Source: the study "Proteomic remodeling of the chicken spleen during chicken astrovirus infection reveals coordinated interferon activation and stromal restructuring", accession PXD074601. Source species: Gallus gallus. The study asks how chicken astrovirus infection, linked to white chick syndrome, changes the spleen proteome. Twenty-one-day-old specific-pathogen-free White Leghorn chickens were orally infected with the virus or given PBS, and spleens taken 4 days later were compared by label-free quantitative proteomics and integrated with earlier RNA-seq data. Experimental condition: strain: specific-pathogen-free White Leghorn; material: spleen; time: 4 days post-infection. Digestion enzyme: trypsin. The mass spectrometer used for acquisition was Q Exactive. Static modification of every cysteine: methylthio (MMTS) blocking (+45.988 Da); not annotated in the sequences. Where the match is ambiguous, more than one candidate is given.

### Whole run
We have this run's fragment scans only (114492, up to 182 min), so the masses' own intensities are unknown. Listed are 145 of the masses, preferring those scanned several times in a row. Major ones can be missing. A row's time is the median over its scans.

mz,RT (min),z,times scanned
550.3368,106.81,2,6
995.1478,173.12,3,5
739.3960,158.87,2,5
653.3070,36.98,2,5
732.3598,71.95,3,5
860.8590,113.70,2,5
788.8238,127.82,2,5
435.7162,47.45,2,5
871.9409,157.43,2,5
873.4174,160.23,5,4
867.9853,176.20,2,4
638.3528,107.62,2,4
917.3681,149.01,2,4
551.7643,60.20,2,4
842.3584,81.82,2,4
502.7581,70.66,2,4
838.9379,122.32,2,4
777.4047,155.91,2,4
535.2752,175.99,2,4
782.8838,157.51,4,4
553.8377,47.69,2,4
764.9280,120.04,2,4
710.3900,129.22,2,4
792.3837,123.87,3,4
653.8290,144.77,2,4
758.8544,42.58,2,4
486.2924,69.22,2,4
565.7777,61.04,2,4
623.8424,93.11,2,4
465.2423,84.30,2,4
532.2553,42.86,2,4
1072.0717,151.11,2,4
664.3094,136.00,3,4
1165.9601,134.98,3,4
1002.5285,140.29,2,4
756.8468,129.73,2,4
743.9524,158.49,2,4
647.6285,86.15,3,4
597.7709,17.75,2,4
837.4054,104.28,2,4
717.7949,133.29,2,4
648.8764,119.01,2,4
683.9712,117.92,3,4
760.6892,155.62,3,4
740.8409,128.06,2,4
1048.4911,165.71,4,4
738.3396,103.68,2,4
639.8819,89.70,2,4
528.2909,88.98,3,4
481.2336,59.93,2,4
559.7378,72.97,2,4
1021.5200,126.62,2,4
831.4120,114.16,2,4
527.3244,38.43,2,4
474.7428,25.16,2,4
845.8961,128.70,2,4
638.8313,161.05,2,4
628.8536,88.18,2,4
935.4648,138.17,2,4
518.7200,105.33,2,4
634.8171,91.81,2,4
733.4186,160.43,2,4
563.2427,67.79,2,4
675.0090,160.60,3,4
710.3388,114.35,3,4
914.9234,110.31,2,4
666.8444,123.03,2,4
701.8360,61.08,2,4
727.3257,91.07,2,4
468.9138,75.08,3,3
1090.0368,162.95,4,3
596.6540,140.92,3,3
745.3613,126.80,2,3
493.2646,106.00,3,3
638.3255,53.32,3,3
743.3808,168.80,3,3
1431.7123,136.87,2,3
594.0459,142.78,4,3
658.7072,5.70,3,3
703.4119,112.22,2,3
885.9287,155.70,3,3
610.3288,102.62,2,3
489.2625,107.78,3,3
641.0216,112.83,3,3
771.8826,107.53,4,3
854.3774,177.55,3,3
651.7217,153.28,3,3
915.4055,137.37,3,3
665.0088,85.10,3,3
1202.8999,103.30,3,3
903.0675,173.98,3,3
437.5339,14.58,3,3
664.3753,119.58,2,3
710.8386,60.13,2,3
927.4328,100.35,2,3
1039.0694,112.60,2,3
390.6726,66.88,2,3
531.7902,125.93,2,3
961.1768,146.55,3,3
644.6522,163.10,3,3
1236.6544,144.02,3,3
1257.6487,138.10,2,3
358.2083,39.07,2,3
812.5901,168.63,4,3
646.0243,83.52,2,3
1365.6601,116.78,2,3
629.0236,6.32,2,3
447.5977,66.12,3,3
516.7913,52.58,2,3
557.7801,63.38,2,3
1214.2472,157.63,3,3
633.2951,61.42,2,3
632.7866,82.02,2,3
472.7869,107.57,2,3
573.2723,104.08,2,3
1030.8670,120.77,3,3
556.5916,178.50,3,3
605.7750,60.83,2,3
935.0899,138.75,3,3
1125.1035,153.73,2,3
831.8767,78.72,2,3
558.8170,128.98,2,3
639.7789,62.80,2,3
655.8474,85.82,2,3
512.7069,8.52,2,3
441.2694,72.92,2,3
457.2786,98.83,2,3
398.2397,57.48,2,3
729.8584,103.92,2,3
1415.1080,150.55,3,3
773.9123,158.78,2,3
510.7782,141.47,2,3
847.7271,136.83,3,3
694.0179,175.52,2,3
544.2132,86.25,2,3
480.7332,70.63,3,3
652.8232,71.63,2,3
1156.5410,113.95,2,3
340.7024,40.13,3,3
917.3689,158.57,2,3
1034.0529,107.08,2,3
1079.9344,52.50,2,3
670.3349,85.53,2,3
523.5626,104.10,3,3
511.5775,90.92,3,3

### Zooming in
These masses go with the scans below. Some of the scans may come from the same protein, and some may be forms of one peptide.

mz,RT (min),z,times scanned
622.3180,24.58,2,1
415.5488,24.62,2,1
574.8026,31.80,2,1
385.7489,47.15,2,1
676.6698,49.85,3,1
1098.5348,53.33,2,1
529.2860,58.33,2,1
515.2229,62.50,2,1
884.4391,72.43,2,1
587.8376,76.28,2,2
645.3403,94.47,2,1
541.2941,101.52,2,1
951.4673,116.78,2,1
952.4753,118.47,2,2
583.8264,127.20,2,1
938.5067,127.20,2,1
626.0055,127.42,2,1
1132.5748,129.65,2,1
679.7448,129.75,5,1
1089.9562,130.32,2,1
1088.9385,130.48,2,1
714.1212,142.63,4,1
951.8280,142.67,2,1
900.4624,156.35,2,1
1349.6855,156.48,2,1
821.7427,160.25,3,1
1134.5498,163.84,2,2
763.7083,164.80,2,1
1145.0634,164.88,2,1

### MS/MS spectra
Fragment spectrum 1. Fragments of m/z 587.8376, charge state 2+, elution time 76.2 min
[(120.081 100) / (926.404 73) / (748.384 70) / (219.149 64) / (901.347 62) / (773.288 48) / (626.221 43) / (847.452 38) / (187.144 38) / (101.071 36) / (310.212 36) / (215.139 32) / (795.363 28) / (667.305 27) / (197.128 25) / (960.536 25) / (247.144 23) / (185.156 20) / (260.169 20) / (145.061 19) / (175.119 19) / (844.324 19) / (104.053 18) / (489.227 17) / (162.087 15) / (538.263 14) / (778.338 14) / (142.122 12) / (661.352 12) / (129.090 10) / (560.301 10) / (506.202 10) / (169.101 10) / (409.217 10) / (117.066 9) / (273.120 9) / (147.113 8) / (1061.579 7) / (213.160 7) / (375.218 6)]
Assigned peaks: 147.113 = y1+; 560.301 = y5+; 661.352 = y6+; 748.384 = y7+; 847.452 = y8+; 960.536 = y9+; 1061.579 = y10+; 215.139 = b2+; 197.128 = b2-H2O+; 310.212 = b3-H2O+; 187.144 = a2+
Sequence: LTLVSTANDLK
Conf.: 0.99
Protein: Dehydrogenase/reductase 7 (DHRS7, A0A8V0Z0D4)
Likely co-fragmented peptide: FVMQEEFSR/2 at m/z 586.77, with 175.119 = y1+; 247.144 = b2+; 409.217 = y3+; 538.263 = y4+; 667.305 = y5+; 795.363 = y6+; 926.404 = y7+

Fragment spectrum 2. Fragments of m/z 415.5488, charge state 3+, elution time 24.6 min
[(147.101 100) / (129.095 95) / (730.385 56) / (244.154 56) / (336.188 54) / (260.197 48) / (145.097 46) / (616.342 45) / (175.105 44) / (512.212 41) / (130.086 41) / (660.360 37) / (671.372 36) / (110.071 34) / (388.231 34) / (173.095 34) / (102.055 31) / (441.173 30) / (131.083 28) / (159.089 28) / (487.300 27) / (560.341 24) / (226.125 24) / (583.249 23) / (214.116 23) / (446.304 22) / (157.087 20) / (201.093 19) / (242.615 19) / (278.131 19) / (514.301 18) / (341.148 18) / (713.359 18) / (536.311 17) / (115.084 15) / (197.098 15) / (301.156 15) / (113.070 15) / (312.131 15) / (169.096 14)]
Assigned peaks: 260.197 = y2+; 446.304 = y4+; 560.341 = y5+; 312.131 = b3+; 441.173 = b4+; 512.212 = b5+; 583.249 = b6+; 130.086 = y1-NH3+; 102.055 = imm E; 110.071 = imm H
Sequence: SSHEAATNSVLK via the M+1 peak
Conf.: 0.99
Protein: Dehydrogenase/reductase 7 (DHRS7, A0A8V0Z0D4)

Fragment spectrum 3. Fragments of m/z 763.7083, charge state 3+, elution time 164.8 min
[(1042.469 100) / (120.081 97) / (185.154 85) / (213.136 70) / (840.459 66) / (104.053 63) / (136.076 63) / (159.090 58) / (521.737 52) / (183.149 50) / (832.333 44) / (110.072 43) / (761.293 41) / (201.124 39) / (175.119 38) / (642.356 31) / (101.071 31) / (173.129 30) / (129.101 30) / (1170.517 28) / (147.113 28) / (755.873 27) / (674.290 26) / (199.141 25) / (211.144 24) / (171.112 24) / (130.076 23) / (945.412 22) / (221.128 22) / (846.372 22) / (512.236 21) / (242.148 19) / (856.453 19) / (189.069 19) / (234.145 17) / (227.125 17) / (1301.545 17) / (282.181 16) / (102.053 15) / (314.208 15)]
Assigned peaks: 147.113 = y1+; 234.145 = y2+; 761.293 = y7+; 832.333 = y8+; 945.412 = y9+; 1042.469 = y10+; 521.737 = y10++; 1170.517 = y12+; 314.208 = b3+; 129.101 = y1-H2O+; 856.453 = b9-H2O+; 282.181 = int(APL); 104.053 = imm M; 136.076 = imm Y
Sequence: IVTVSSVMGIMGAPLASGYCASK via the M+1 peak
Conf.: 0.90
Protein: Dehydrogenase/reductase 7 (DHRS7, A0A8V0Z0D4)

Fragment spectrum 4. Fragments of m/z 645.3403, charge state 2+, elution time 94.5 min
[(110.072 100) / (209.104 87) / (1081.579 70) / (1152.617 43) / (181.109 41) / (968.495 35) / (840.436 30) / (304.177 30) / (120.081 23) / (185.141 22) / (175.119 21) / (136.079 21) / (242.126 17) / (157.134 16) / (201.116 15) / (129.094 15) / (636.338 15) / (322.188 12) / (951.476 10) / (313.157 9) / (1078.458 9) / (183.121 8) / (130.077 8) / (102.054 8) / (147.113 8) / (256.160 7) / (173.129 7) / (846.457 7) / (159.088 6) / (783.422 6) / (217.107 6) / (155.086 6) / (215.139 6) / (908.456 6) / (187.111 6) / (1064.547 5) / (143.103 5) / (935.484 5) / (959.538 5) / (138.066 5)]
Assigned peaks: 175.119 = y1+; 783.422 = y6+; 840.436 = y7+; 968.495 = y8+; 1081.579 = y9+; 1152.617 = y10+; 209.104 = b2+; 322.188 = b3+; 951.476 = y8-NH3+; 1064.547 = y9-NH3+; 304.177 = b3-H2O+; 181.109 = a2+; 110.072 = imm H; 120.081 = imm F
Sequence: HALQGFFNSLR
Conf.: 0.99
Protein: Dehydrogenase/reductase 7 (DHRS7, A0A8V0Z0D4)

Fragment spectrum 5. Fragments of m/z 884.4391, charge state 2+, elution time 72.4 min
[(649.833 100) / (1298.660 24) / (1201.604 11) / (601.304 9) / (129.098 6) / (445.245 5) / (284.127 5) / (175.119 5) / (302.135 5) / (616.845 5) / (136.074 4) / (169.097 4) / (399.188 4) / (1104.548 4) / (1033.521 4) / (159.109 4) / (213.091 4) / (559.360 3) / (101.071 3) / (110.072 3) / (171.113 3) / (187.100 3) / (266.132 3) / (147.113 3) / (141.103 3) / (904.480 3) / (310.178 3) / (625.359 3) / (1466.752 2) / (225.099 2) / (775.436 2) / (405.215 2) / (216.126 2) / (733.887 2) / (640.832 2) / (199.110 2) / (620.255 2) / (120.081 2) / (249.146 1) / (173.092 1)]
Assigned peaks: 175.119 = y1+; 559.360 = y5+; 775.436 = y7+; 904.480 = y8+; 1033.521 = y9+; 1104.548 = y10+; 1201.604 = y11+; 601.304 = y11++; 1298.660 = y12+; 649.833 = y12++; 1466.752 = y14+; 733.887 = y14++; 302.135 = b3+; 399.188 = b4+; 640.832 = y12-H2O++; 169.097 = b2-H2O+; 284.127 = b3-H2O+; 171.113 = int(VA); 173.092 = int(AT)
Sequence: SVDPAPPAEETDVATLR
Conf.: 0.99
Protein: Deoxyhypusine hydroxylase (DOHH, Q5ZIP3)

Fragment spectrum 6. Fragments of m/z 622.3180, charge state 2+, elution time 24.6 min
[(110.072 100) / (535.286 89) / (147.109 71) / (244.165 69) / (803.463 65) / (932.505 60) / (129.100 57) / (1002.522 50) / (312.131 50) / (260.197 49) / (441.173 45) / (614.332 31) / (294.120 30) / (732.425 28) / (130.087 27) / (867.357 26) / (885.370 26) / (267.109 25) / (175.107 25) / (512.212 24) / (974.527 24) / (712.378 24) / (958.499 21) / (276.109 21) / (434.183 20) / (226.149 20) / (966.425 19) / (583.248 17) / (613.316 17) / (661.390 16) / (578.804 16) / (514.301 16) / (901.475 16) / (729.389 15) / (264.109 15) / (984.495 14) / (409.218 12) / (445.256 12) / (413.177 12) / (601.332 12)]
Assigned peaks: 260.197 = y2+; 661.390 = y6+; 732.425 = y7+; 803.463 = y8+; 932.505 = y9+; 535.286 = y10++; 578.804 = y11++; 312.131 = b3+; 441.173 = b4+; 512.212 = b5+; 583.248 = b6+; 885.370 = b9+; 130.087 = y1-NH3+; 294.120 = b3-H2O+; 867.357 = b9-H2O+; 434.183 = b9-H2O++; 966.425 = b10-H2O+; 413.177 = a4+; 613.316 = p-H2O++; 267.109 = int(HE); 110.072 = imm H
Sequence: SSHEAATNSVLK
Conf.: 0.99
Protein: Dehydrogenase/reductase 7 (DHRS7, A0A8V0Z0D4)

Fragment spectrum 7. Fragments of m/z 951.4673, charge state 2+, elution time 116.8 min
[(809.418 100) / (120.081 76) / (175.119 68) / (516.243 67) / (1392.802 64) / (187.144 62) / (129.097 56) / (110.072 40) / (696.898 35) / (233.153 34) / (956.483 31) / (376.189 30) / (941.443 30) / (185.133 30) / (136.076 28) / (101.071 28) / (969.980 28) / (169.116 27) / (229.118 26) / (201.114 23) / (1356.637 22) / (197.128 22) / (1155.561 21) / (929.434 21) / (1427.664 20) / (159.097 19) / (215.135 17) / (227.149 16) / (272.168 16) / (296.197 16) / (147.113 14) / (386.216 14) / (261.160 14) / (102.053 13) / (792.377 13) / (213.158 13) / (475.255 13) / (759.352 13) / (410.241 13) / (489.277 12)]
Assigned peaks: 175.119 = y1+; 516.243 = y4+; 809.418 = y7+; 956.483 = y8+; 1356.637 = y12+; 229.118 = b2+; 376.189 = b3+; 475.255 = b4+; 792.377 = y7-NH3+; 929.434 = b9-NH3+; 197.128 = int(PV); 261.160 = int(LF); 101.071 = imm Q; 120.081 = imm F
Sequence: DLFVANSQAFPPVPEDR
Conf.: 0.90
Protein: Beta-arrestin-1 (LOC107051449, A0A8V0XCX3)

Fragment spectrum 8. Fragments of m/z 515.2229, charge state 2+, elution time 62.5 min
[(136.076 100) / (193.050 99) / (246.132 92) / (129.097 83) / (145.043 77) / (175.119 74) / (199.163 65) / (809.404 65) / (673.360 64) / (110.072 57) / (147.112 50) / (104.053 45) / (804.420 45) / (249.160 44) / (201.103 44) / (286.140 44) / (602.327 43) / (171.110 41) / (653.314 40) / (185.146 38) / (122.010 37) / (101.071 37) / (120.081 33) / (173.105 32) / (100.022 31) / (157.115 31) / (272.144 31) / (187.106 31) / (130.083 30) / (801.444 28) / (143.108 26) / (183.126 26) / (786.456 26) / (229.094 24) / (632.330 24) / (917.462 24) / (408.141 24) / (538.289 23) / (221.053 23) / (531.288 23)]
Assigned peaks: 147.112 = y1+; 538.289 = y4+; 653.314 = y5+; 809.404 = y7+; 193.050 = a2+; 408.141 = int(DYE); 136.076 = imm Y
Sequence: ACGVDYEVK
Conf.: 0.99
Protein: Beta-arrestin-1 (LOC107051449, A0A8V0XCX3)

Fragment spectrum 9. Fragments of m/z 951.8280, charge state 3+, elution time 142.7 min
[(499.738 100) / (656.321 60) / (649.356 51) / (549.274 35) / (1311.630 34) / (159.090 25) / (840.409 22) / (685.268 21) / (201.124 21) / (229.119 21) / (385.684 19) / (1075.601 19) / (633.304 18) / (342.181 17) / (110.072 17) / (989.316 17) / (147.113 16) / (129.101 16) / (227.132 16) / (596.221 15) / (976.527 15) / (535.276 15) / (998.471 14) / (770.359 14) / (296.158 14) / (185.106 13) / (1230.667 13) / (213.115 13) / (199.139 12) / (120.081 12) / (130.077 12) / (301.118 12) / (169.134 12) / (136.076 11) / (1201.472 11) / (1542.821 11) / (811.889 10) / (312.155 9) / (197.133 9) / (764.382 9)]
Assigned peaks: 147.113 = y1+; 649.356 = y5+; 764.382 = y6+; 976.527 = y8+; 1075.601 = y9+; 1542.821 = y14+; 633.304 = b5+; 770.359 = b6+; 385.684 = b6++; 998.471 = b8+; 499.738 = b8++; 549.274 = b9++; 1311.630 = b11+; 656.321 = b11++; 811.889 = b14++; 840.409 = b15++; 129.101 = y1-H2O+; 535.276 = y4-NH3+; 201.124 = int(ID-CO); 229.119 = int(ID); 312.155 = int(VDP); 110.072 = imm H; 120.081 = imm F; 136.076 = imm Y
Sequence: RDFVDHIDVVDPVDGVVLVDPEYLK
Conf.: 0.99
Protein: Beta-arrestin-1 (LOC107051449, A0A8V0XCX3)

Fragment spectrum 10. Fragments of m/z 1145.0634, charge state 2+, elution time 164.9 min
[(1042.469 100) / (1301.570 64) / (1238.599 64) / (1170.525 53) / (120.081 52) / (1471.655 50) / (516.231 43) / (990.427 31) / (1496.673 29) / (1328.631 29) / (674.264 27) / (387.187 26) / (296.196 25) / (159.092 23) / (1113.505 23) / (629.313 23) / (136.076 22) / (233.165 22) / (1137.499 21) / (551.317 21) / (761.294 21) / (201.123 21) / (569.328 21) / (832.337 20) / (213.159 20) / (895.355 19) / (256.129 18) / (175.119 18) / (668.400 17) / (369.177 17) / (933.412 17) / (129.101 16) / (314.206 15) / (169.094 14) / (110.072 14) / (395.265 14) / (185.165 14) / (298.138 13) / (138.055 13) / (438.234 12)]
Assigned peaks: 674.264 = y6+; 761.294 = y7+; 832.337 = y8+; 1042.469 = y10+; 1113.505 = y11+; 1170.525 = y12+; 1301.570 = y13+; 213.159 = b2+; 314.206 = b3+; 129.101 = y1-H2O+; 296.196 = b3-H2O+; 395.265 = b4-H2O+; 569.328 = b6-H2O+; 668.400 = b7-H2O+; 185.165 = a2+; 201.123 = int(VT); 136.076 = imm Y
Sequence: IVTVSSVMGIMGAPLASGYCASK via the M+1 peak
Conf.: 0.90
Protein: Dehydrogenase/reductase 7 (DHRS7, A0A8V0Z0D4)

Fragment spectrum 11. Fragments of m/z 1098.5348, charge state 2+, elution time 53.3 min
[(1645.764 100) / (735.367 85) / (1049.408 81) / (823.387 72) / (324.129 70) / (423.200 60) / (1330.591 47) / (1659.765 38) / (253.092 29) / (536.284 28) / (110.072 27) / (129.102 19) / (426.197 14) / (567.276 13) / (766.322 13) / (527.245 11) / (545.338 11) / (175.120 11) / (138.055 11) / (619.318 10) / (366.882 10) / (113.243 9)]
Assigned peaks: 545.338 = y4+; 1659.765 = y14+; 253.092 = b2+; 324.129 = b3+; 423.200 = b4+; 536.284 = b5+; 129.102 = y1-H2O+; 619.318 = b6-H2O+; 110.072 = imm H
Sequence: DHAVITVEPDQENSDEIRK via the M+1 peak
Conf.: 0.90
Protein: Bifunctional lysine-specific demethylase and histidyl-hydroxylase (MINA, A0A8V0XS76)

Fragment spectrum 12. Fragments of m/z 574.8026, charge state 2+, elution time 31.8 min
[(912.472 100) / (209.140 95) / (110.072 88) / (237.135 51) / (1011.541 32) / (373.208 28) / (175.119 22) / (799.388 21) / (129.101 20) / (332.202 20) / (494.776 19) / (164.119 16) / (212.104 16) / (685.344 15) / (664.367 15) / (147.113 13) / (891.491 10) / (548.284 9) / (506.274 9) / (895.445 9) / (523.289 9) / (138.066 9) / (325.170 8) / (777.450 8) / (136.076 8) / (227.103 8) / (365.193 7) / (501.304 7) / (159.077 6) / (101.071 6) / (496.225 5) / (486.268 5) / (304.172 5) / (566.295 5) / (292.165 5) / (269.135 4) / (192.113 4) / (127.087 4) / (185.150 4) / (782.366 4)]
Assigned peaks: 175.119 = y1+; 548.284 = y4+; 685.344 = y5+; 799.388 = y6+; 912.472 = y7+; 1011.541 = y8+; 506.274 = y8++; 237.135 = b2+; 782.366 = y6-NH3+; 895.445 = y7-NH3+; 209.140 = a2+; 566.295 = p-NH3++; 365.193 = int(LNH); 110.072 = imm H
Sequence: HVLNHMIER
Conf.: 0.99
Protein: Dehydrogenase/reductase 7 (DHRS7, A0A8V0Z0D4)

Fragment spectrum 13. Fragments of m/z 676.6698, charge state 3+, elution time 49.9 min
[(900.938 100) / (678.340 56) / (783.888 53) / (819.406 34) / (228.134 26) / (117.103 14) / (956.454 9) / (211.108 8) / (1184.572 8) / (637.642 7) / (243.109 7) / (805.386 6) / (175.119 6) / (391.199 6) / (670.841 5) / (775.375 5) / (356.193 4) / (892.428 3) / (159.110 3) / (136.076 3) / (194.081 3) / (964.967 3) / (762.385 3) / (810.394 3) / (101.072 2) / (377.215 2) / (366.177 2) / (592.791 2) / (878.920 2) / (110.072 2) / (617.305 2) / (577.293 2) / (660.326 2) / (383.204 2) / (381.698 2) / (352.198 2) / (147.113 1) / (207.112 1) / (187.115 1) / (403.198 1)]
Assigned peaks: 175.119 = y1+; 377.215 = y3+; 577.293 = y5+; 805.386 = y7+; 403.198 = y7++; 1184.572 = y11+; 592.791 = y11++; 670.841 = y12++; 783.888 = y14++; 819.406 = y15++; 900.938 = y16++; 964.967 = y17++; 228.134 = b2+; 391.199 = b3+; 775.375 = y14-NH3++; 810.394 = y15-H2O++; 892.428 = y16-NH3++; 956.454 = y17-NH3++; 211.108 = b2-NH3+; 383.204 = int(PER); 101.072 = imm Q; 136.076 = imm Y
Sequence: VQYAPERPGPQPMAETTR
Conf.: 0.99
Protein: Beta-arrestin-1 (LOC107051449, A0A8V0XCX3)

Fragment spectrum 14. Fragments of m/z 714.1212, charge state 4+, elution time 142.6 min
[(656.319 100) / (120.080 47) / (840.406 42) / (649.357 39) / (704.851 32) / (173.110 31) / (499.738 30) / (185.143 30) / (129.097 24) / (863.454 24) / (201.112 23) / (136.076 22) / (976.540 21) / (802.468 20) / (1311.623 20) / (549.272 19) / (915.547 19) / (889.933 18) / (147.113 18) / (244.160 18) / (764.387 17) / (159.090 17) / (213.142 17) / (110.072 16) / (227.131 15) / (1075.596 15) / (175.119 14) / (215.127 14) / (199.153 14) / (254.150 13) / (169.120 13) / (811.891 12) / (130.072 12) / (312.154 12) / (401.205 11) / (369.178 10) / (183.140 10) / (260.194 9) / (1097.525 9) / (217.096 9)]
Same neutral mass as scan 9, at another charge and at about the same time. Recurring here: scan 9's b11++, b14++, b15++, y1+, y5+, y6+, y8+ and y9+.
Assigned peaks: 147.113 = y1+; 260.194 = y2+; 649.357 = y5+; 764.387 = y6+; 863.454 = y7+; 976.540 = y8+; 1075.596 = y9+; 499.738 = b8++; 1097.525 = b9+; 549.272 = b9++; 1311.623 = b11+; 656.319 = b11++; 704.851 = b12++; 811.891 = b14++; 840.406 = b15++; 889.933 = b16++; 312.154 = int(VDP); 369.178 = int(PVDG); 110.072 = imm H; 120.080 = imm F; 136.076 = imm Y
Sequence: RDFVDHIDVVDPVDGVVLVDPEYLK
Conf.: 0.99
Protein: Beta-arrestin-1 (LOC107051449, A0A8V0XCX3)

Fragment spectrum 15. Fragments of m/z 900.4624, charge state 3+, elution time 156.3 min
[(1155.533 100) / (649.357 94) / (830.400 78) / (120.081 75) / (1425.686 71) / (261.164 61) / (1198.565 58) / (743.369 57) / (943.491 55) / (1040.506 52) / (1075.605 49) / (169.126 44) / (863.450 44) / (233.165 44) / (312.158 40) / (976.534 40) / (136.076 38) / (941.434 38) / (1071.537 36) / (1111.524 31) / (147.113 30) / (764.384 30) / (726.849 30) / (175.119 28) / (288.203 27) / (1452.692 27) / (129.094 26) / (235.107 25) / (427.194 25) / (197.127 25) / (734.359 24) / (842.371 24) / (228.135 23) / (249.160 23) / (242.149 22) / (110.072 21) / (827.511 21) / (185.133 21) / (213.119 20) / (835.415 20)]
Assigned peaks: 147.113 = y1+; 649.357 = y5+; 764.384 = y6+; 863.450 = y7+; 976.534 = y8+; 1075.605 = y9+; 842.371 = b7+; 941.434 = b8+; 1040.506 = b9+; 1155.533 = b10+; 235.107 = a2+; 197.127 = int(PV); 312.158 = int(VDP); 110.072 = imm H; 120.081 = imm F; 136.076 = imm Y
Sequence: DFVDHIDVVDPVDGVVLVDPEYLK via the M+2 peak
Conf.: 0.90
Protein: Beta-arrestin-1 (LOC107051449, A0A8V0XCX3)

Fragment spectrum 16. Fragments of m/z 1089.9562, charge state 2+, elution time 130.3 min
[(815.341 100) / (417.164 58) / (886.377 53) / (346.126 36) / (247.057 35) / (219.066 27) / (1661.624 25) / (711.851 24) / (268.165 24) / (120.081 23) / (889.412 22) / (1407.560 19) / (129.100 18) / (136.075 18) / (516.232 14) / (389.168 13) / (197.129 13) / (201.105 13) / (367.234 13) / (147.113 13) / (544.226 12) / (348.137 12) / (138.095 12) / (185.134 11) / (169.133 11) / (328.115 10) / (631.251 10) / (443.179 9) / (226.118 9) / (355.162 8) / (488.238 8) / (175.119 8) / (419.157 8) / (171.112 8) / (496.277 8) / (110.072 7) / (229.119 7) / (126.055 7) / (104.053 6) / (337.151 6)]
Assigned peaks: 147.113 = y1+; 443.179 = y3+; 544.226 = y4+; 631.251 = y5+; 815.341 = y7+; 886.377 = y8+; 247.057 = b2+; 346.126 = b3+; 417.164 = b4+; 516.232 = b5+; 328.115 = b3-H2O+; 219.066 = a2+; 389.168 = a4+; 488.238 = a5+; 169.133 = int(PV-CO); 171.112 = int(VA); 197.129 = int(PV); 229.119 = int(VE); 268.165 = int(PVA); 367.234 = int(PVAV); 496.277 = int(PVAVE); 104.053 = imm M; 120.081 = imm F
Sequence: CPVAVEDADDMVAPSSTFCK via the M+2 peak
Conf.: 0.90
Protein: Beta-arrestin-1 (LOC107051449, A0A8V0XCX3)

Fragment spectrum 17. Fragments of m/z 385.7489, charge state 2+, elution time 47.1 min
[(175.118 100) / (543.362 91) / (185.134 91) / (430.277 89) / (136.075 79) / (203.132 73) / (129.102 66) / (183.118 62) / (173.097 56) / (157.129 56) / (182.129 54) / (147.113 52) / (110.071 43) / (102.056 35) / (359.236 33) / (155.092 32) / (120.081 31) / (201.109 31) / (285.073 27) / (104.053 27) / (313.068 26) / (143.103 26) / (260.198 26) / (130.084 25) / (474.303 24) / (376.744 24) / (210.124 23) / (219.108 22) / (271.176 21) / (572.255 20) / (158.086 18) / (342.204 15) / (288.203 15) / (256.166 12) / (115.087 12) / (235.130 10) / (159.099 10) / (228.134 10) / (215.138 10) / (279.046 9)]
Assigned peaks: 175.118 = y1+; 288.203 = y2+; 359.236 = y3+; 430.277 = y4+; 543.362 = y5+; 228.134 = b2+; 271.176 = y2-NH3+; 210.124 = b2-H2O+; 376.744 = p-H2O++; 256.166 = int(IAA)
Sequence: QVIAALR
Conf.: 0.50
Also possible: NIIAALR, probability 0.45
Protein: UV excision repair protein RAD23 (RAD23B, A0A8V0YHB6), if the peptide is right

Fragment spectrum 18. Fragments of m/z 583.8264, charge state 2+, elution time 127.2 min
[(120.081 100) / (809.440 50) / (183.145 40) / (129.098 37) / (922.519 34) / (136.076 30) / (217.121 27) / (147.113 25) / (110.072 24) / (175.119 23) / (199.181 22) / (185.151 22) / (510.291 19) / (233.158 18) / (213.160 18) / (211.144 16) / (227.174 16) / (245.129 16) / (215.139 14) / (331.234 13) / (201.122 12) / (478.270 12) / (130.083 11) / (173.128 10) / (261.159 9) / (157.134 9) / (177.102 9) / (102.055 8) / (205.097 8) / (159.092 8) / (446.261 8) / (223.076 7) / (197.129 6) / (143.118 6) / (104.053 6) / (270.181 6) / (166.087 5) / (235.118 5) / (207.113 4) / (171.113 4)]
Assigned peaks: 147.113 = y1+; 331.234 = y3+; 446.261 = y4+; 809.440 = y7+; 922.519 = y8+; 510.291 = y9++; 245.129 = b2+; 173.128 = int(LS-CO); 201.122 = int(LS); 211.144 = int(PL); 120.081 = imm F; 136.076 = imm Y
Sequence: FPLSYLDALK
Conf.: 0.95
Protein: Bifunctional lysine-specific demethylase and histidyl-hydroxylase (MINA, A0A8V0XS76)

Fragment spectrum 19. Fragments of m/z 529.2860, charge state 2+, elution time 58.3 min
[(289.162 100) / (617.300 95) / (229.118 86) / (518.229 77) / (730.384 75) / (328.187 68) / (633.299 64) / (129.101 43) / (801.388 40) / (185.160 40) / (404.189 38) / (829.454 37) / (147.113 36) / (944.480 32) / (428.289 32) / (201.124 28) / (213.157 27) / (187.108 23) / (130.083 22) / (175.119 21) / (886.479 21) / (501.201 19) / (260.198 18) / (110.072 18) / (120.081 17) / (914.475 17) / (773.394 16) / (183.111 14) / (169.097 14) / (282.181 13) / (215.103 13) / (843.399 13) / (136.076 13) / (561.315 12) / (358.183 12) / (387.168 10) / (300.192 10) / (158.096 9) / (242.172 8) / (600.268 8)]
Assigned peaks: 175.119 = y1+; 289.162 = y3+; 404.189 = y4+; 518.229 = y5+; 617.300 = y6+; 730.384 = y7+; 829.454 = y8+; 944.480 = y9+; 229.118 = b2+; 328.187 = b3+; 501.201 = y5-NH3+; 600.268 = y6-NH3+; 201.124 = a2+; 300.192 = a3+; 187.108 = int(DV-CO); 215.103 = int(DV)
Sequence: IDVLVNN[+0.9840]GGR
Conf.: 0.99
Protein: Dehydrogenase/reductase 7 (DHRS7, A0A8V0Z0D4)

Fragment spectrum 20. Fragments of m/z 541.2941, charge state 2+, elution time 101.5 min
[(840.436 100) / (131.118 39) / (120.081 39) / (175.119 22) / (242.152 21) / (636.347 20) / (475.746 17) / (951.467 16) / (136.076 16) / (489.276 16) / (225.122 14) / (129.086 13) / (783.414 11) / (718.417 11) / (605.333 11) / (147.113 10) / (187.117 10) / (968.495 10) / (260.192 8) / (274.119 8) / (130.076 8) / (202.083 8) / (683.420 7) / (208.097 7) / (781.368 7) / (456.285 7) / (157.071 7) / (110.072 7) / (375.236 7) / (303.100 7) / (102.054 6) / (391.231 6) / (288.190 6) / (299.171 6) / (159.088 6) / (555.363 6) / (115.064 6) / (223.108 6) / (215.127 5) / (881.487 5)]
Compared with scan 4, this peptide measures about 208.09 Da lighter. Recurring here: that scan's y1+, y6+, y7+ and y8+.
Assigned peaks: 175.119 = y1+; 375.236 = y3+; 489.276 = y4+; 636.347 = y5+; 783.414 = y6+; 840.436 = y7+; 968.495 = y8+; 242.152 = b2+; 299.171 = b3+; 951.467 = y8-NH3+; 475.746 = y8-H2O++; 225.122 = b2-NH3+; 202.083 = int(NS); 120.081 = imm F
Sequence: LQGFFNSLR
Conf.: 0.99
Protein: Dehydrogenase/reductase 7 (DHRS7, A0A8V0Z0D4)

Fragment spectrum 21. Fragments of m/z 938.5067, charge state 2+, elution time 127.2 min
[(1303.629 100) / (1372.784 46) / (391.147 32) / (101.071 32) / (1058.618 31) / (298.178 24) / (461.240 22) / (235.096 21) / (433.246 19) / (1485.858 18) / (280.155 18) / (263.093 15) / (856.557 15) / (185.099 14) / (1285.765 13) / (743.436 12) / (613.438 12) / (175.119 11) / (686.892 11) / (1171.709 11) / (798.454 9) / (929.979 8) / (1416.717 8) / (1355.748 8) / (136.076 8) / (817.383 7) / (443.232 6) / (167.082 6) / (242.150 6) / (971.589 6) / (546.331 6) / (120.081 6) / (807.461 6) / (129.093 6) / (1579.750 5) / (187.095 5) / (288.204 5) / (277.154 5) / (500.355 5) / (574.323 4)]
Assigned peaks: 175.119 = y1+; 288.204 = y2+; 500.355 = y4+; 613.438 = y5+; 856.557 = y7+; 971.589 = y8+; 1058.618 = y9+; 1171.709 = y10+; 1285.765 = y11+; 1372.784 = y12+; 686.892 = y12++; 1485.858 = y13+; 743.436 = y13++; 807.461 = y14++; 263.093 = b2+; 391.147 = b3+; 1355.748 = y12-NH3+; 798.454 = y14-H2O++; 235.096 = a2+; 929.979 = p-NH3++; 242.150 = int(LQ); 101.071 = imm Q
Sequence: CLQISNLSDKDILVLR
Conf.: 0.99
Protein: Dehydrogenase/reductase 7 (DHRS7, A0A8V0Z0D4)

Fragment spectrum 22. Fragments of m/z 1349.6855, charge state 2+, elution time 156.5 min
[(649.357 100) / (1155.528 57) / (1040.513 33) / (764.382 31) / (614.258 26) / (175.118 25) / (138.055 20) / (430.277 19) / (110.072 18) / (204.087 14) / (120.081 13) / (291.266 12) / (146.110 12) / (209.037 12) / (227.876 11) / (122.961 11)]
Assigned peaks: 649.357 = y5+; 764.382 = y6+; 614.258 = b5+; 1040.513 = b9+; 1155.528 = b10+; 110.072 = imm H; 120.081 = imm F
Sequence: DFVDHIDVVDPVDGVVLVDPEYLK via the M+1 peak
Conf.: 0.60
Protein: Beta-arrestin-1 (LOC107051449, A0A8V0XCX3), if the peptide is right

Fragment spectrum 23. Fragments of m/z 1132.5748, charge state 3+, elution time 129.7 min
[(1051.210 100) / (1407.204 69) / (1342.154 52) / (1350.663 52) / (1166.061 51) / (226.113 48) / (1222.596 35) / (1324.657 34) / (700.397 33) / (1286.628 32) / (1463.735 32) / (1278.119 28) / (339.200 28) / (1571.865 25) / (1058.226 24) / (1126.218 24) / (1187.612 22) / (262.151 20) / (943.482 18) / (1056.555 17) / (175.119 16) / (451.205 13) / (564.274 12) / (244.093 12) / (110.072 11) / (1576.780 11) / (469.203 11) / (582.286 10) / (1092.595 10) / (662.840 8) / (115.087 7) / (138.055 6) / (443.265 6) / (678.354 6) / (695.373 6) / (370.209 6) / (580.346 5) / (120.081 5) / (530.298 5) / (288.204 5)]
Assigned peaks: 175.119 = y1+; 262.151 = y2+; 700.397 = y6+; 943.482 = y8+; 1056.555 = y9+; 1187.612 = y10+; 1324.657 = y11+; 662.840 = y11++; 1166.061 = y19++; 1222.596 = y20++; 1286.628 = y21++; 1350.663 = y22++; 1407.204 = y23++; 1463.735 = y24++; 1051.210 = y26+++; 244.093 = b2+; 469.203 = b4+; 582.286 = b5+; 695.373 = b6+; 1278.119 = y21-NH3++; 1342.154 = y22-NH3++; 564.274 = b5-H2O+; 678.354 = b6-NH3+; 1126.218 = p-H2O+++; 339.200 = int(PQL); 370.209 = int(LQQ); 580.346 = int(PQLLQ); 110.072 = imm H; 120.081 = imm F
Sequence: ENPQLLQQISQHQEHFIHMLNEPVIESR via the M+1 peak
Conf.: 0.99
Protein: UV excision repair protein RAD23 (RAD23B, A0A8V0YHB6)

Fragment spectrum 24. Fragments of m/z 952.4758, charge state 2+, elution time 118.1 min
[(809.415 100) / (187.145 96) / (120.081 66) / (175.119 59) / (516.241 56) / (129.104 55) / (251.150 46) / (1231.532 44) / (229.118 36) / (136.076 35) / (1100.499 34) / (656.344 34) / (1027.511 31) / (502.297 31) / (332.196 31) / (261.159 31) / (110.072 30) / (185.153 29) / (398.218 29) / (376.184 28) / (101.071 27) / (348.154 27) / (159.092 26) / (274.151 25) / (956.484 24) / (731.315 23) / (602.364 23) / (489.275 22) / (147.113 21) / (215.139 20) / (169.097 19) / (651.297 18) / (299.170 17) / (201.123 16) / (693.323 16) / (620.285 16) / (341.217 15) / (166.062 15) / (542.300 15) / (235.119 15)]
Assigned peaks: 175.119 = y1+; 516.241 = y4+; 809.415 = y7+; 956.484 = y8+; 1027.511 = y9+; 229.118 = b2+; 376.184 = b3+; 201.123 = a2+; 101.071 = imm Q; 120.081 = imm F
Sequence: DLFVANSQAFPPVPEDR via the M+2 peak
Conf.: 0.90
Protein: Beta-arrestin-1 (LOC107051449, A0A8V0XCX3)

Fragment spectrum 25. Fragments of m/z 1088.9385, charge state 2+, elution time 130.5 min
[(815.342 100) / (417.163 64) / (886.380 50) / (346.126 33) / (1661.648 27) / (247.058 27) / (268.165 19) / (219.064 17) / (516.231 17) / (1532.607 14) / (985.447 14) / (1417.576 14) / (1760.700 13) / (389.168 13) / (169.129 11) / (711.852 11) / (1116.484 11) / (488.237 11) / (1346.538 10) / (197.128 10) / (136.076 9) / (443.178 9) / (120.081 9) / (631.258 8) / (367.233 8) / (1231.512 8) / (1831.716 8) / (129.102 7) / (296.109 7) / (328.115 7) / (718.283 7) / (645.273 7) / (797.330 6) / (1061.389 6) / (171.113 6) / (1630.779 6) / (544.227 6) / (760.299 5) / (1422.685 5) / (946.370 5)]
Assigned peaks: 296.109 = y2+; 443.178 = y3+; 544.227 = y4+; 631.258 = y5+; 718.283 = y6+; 815.342 = y7+; 886.380 = y8+; 985.447 = y9+; 1116.484 = y10+; 1231.512 = y11+; 1346.538 = y12+; 1417.576 = y13+; 1532.607 = y14+; 1661.648 = y15+; 247.058 = b2+; 346.126 = b3+; 417.163 = b4+; 516.231 = b5+; 645.273 = b6+; 760.299 = b7+; 946.370 = b9+; 1061.389 = b10+; 129.102 = y1-H2O+; 797.330 = y7-H2O+; 328.115 = b3-H2O+; 219.064 = a2+; 389.168 = a4+; 488.237 = a5+; 171.113 = int(VA); 197.128 = int(PV); 268.165 = int(PVA); 367.233 = int(PVAV); 120.081 = imm F
Sequence: CPVAVEDADDMVAPSSTFCK
Conf.: 0.99
Protein: Beta-arrestin-1 (LOC107051449, A0A8V0XCX3)

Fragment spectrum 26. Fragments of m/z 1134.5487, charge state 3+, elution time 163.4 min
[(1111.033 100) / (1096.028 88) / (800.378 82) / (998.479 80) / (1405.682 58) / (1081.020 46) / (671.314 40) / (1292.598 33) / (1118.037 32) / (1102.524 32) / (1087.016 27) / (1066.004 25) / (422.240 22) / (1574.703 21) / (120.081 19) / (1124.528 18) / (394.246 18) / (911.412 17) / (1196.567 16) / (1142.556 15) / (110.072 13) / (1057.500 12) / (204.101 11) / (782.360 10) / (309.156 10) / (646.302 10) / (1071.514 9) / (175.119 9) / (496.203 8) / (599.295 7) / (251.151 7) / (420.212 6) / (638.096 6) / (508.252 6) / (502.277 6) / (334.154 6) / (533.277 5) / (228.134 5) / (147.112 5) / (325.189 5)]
Assigned peaks: 147.112 = y1+; 420.212 = y4+; 646.302 = y6+; 800.378 = y8+; 1142.556 = y11+; 1574.703 = y15+; 998.479 = y19++; 508.252 = b5+; 671.314 = b6+; 1292.598 = b11+; 1405.682 = b12+; 782.360 = y8-H2O+; 911.412 = y9-NH3+; 1111.033 = y21-NH3++; 228.134 = int(NL); 309.156 = int(PPN); 325.189 = int(PNL); 422.240 = int(IPPN); 496.203 = int(PGPED); 110.072 = imm H; 120.081 = imm F
Sequence: LGEHAYPFTFEIPPNLPCSVTLQPGPEDTGK via the M+1 peak
Conf.: 0.90
Protein: Beta-arrestin-1 (LOC107051449, A0A8V0XCX3)

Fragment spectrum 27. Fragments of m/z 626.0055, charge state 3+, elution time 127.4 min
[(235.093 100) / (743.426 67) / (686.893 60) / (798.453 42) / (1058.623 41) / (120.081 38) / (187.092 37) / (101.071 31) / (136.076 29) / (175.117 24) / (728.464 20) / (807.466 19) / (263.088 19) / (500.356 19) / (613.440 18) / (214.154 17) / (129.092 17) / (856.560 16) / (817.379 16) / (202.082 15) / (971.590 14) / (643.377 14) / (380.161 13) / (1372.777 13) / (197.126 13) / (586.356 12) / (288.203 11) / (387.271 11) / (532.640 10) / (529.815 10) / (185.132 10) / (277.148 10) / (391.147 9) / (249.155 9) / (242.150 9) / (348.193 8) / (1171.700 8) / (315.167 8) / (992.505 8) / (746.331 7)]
The same neutral mass as scan 21, in a different charge state and at about the same time. The peaks in common include scan 21's y5+, y7+, y8+, y9+, y10+, y12+, y12++ and y14++.
Assigned peaks: 175.117 = y1+; 288.203 = y2+; 387.271 = y3+; 500.356 = y4+; 613.440 = y5+; 728.464 = y6+; 856.560 = y7+; 971.590 = y8+; 1058.623 = y9+; 529.815 = y9++; 1171.700 = y10+; 586.356 = y10++; 643.377 = y11++; 1372.777 = y12+; 686.893 = y12++; 807.466 = y14++; 263.088 = b2+; 391.147 = b3+; 798.453 = y14-H2O++; 235.093 = a2+; 202.082 = int(SN); 214.154 = int(LQ-CO); 242.150 = int(LQ); 315.167 = int(ISN); 101.071 = imm Q
Sequence: CLQISNLSDKDILVLR
Conf.: 0.99
Protein: Dehydrogenase/reductase 7 (DHRS7, A0A8V0Z0D4)

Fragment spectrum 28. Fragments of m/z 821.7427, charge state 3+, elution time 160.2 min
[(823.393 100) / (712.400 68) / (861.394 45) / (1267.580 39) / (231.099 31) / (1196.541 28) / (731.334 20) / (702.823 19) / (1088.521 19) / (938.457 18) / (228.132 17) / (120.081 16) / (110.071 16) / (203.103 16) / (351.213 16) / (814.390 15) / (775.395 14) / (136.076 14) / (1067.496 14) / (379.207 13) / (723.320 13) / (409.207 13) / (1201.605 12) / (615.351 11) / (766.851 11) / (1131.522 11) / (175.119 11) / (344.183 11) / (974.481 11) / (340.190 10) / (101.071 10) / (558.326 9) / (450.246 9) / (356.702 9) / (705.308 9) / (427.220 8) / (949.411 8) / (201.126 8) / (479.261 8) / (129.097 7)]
Assigned peaks: 558.326 = y5+; 615.351 = y6+; 712.400 = y7+; 356.702 = y7++; 861.394 = y8+; 974.481 = y9+; 1088.521 = y10+; 1201.605 = y11+; 231.099 = b2+; 344.183 = b3+; 723.320 = b6+; 949.411 = b8+; 427.220 = b4-H2O+; 705.308 = b6-H2O+; 1131.522 = b10-H2O+; 203.103 = a2+; 479.261 = int(PGPVQ); 101.071 = imm Q; 136.076 = imm Y
Sequence: TELTDYPEISIINICPGPVQSK
Conf.: 0.99
Protein: Dehydrogenase/reductase 7 (DHRS7, A0A8V0Z0D4)

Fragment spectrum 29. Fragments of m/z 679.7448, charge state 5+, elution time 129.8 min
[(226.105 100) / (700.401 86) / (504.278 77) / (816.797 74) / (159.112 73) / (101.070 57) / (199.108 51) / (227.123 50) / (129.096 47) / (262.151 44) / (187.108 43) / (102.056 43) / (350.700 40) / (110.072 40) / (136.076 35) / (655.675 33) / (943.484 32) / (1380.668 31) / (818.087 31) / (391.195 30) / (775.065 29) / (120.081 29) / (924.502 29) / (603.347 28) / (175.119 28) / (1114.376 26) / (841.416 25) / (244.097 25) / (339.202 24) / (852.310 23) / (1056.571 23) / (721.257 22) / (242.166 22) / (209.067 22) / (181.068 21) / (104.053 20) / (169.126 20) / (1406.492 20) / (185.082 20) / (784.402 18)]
Assigned peaks: 175.119 = y1+; 262.151 = y2+; 391.195 = y3+; 504.278 = y4+; 603.347 = y5+; 700.401 = y6+; 350.700 = y6++; 943.484 = y8+; 1056.571 = y9+; 244.097 = b2+; 818.087 = b20+++; 784.402 = y13-NH3++; 102.056 = a1+; 339.202 = int(PQL); 101.070 = imm Q; 104.053 = imm M; 110.072 = imm H; 120.081 = imm F
Sequence: ENPQLLQQISQHQEHFIHMLNEPVIESR
Conf.: 0.90
Protein: UV excision repair protein RAD23 (RAD23B, A0A8V0YHB6)

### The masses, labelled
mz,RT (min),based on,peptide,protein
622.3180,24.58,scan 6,SSHEAATNSVLK,DHRS7
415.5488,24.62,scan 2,SSHEAATNSVLK via the M+1 peak,DHRS7
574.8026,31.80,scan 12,HVLNHMIER,DHRS7
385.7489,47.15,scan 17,QVIAALR (uncertain),"RAD23B, if the peptide is right"
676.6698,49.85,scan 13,VQYAPERPGPQPMAETTR,Beta-arrestin-1 (A0A8V0XCX3)
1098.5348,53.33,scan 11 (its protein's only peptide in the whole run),DHAVITVEPDQENSDEIRK via the M+1 peak,MINA (rests on one peptide)
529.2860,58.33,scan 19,IDVLVNN[+0.9840]GGR,DHRS7
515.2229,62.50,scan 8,ACGVDYEVK,Beta-arrestin-1 (A0A8V0XCX3)
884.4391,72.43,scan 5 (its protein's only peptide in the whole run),SVDPAPPAEETDVATLR,DOHH (rests on one peptide)
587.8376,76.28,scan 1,LTLVSTANDLK,DHRS7
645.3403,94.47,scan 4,HALQGFFNSLR,DHRS7
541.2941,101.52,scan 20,LQGFFNSLR,DHRS7
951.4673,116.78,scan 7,DLFVANSQAFPPVPEDR,Beta-arrestin-1 (A0A8V0XCX3)
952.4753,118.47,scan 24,DLFVANSQAFPPVPEDR via the M+2 peak,Beta-arrestin-1 (A0A8V0XCX3)
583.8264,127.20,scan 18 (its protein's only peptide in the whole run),FPLSYLDALK,MINA (rests on one peptide)
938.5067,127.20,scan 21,CLQISNLSDKDILVLR,DHRS7
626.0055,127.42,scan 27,CLQISNLSDKDILVLR,DHRS7
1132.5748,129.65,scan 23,ENPQLLQQISQHQEHFIHMLNEPVIESR via the M+1 peak,RAD23B
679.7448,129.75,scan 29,ENPQLLQQISQHQEHFIHMLNEPVIESR,RAD23B
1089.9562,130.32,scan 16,CPVAVEDADDMVAPSSTFCK via the M+2 peak,Beta-arrestin-1 (A0A8V0XCX3)
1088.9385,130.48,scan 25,CPVAVEDADDMVAPSSTFCK,Beta-arrestin-1 (A0A8V0XCX3)
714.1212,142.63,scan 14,RDFVDHIDVVDPVDGVVLVDPEYLK,Beta-arrestin-1 (A0A8V0XCX3)
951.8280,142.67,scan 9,RDFVDHIDVVDPVDGVVLVDPEYLK,Beta-arrestin-1 (A0A8V0XCX3)
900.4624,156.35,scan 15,DFVDHIDVVDPVDGVVLVDPEYLK via the M+2 peak,Beta-arrestin-1 (A0A8V0XCX3)
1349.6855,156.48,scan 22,DFVDHIDVVDPVDGVVLVDPEYLK via the M+1 peak (uncertain),"Beta-arrestin-1 (A0A8V0XCX3), if the peptide is right"
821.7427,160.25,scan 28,TELTDYPEISIINICPGPVQSK,DHRS7
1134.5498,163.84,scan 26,LGEHAYPFTFEIPPNLPCSVTLQPGPEDTGK via the M+1 peak,Beta-arrestin-1 (A0A8V0XCX3)
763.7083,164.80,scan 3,IVTVSSVMGIMGAPLASGYCASK via the M+1 peak,DHRS7
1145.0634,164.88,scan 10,IVTVSSVMGIMGAPLASGYCASK via the M+1 peak,DHRS7

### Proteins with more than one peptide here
- Scans 1, 2, 3, 4, 6, 10, 12, 19, 20, 21, 27 and 28: 9 peptides of Dehydrogenase/reductase 7 (DHRS7, A0A8V0Z0D4). These scans cover residues 95-110, 117-128, 133-142, 173-181, 186-241 and 273-283 of its 387 residues.
- Scans 7, 8, 9, 13, 14, 15, 16, 24, 25 and 26: 7 peptides of Beta-arrestin-1 (LOC107051449, A0A8V0XCX3). These scans cover residues 25-49, 78-94, 108-147, 171-188 and 251-270 of its 418 residues. Scan 22 may belong here too.
- Scans 11 and 18: 2 peptides of Bifunctional lysine-specific demethylase and histidyl-hydroxylase (MINA, A0A8V0XS76). These scans cover residues 388-406 and 447-456 of its 493 residues.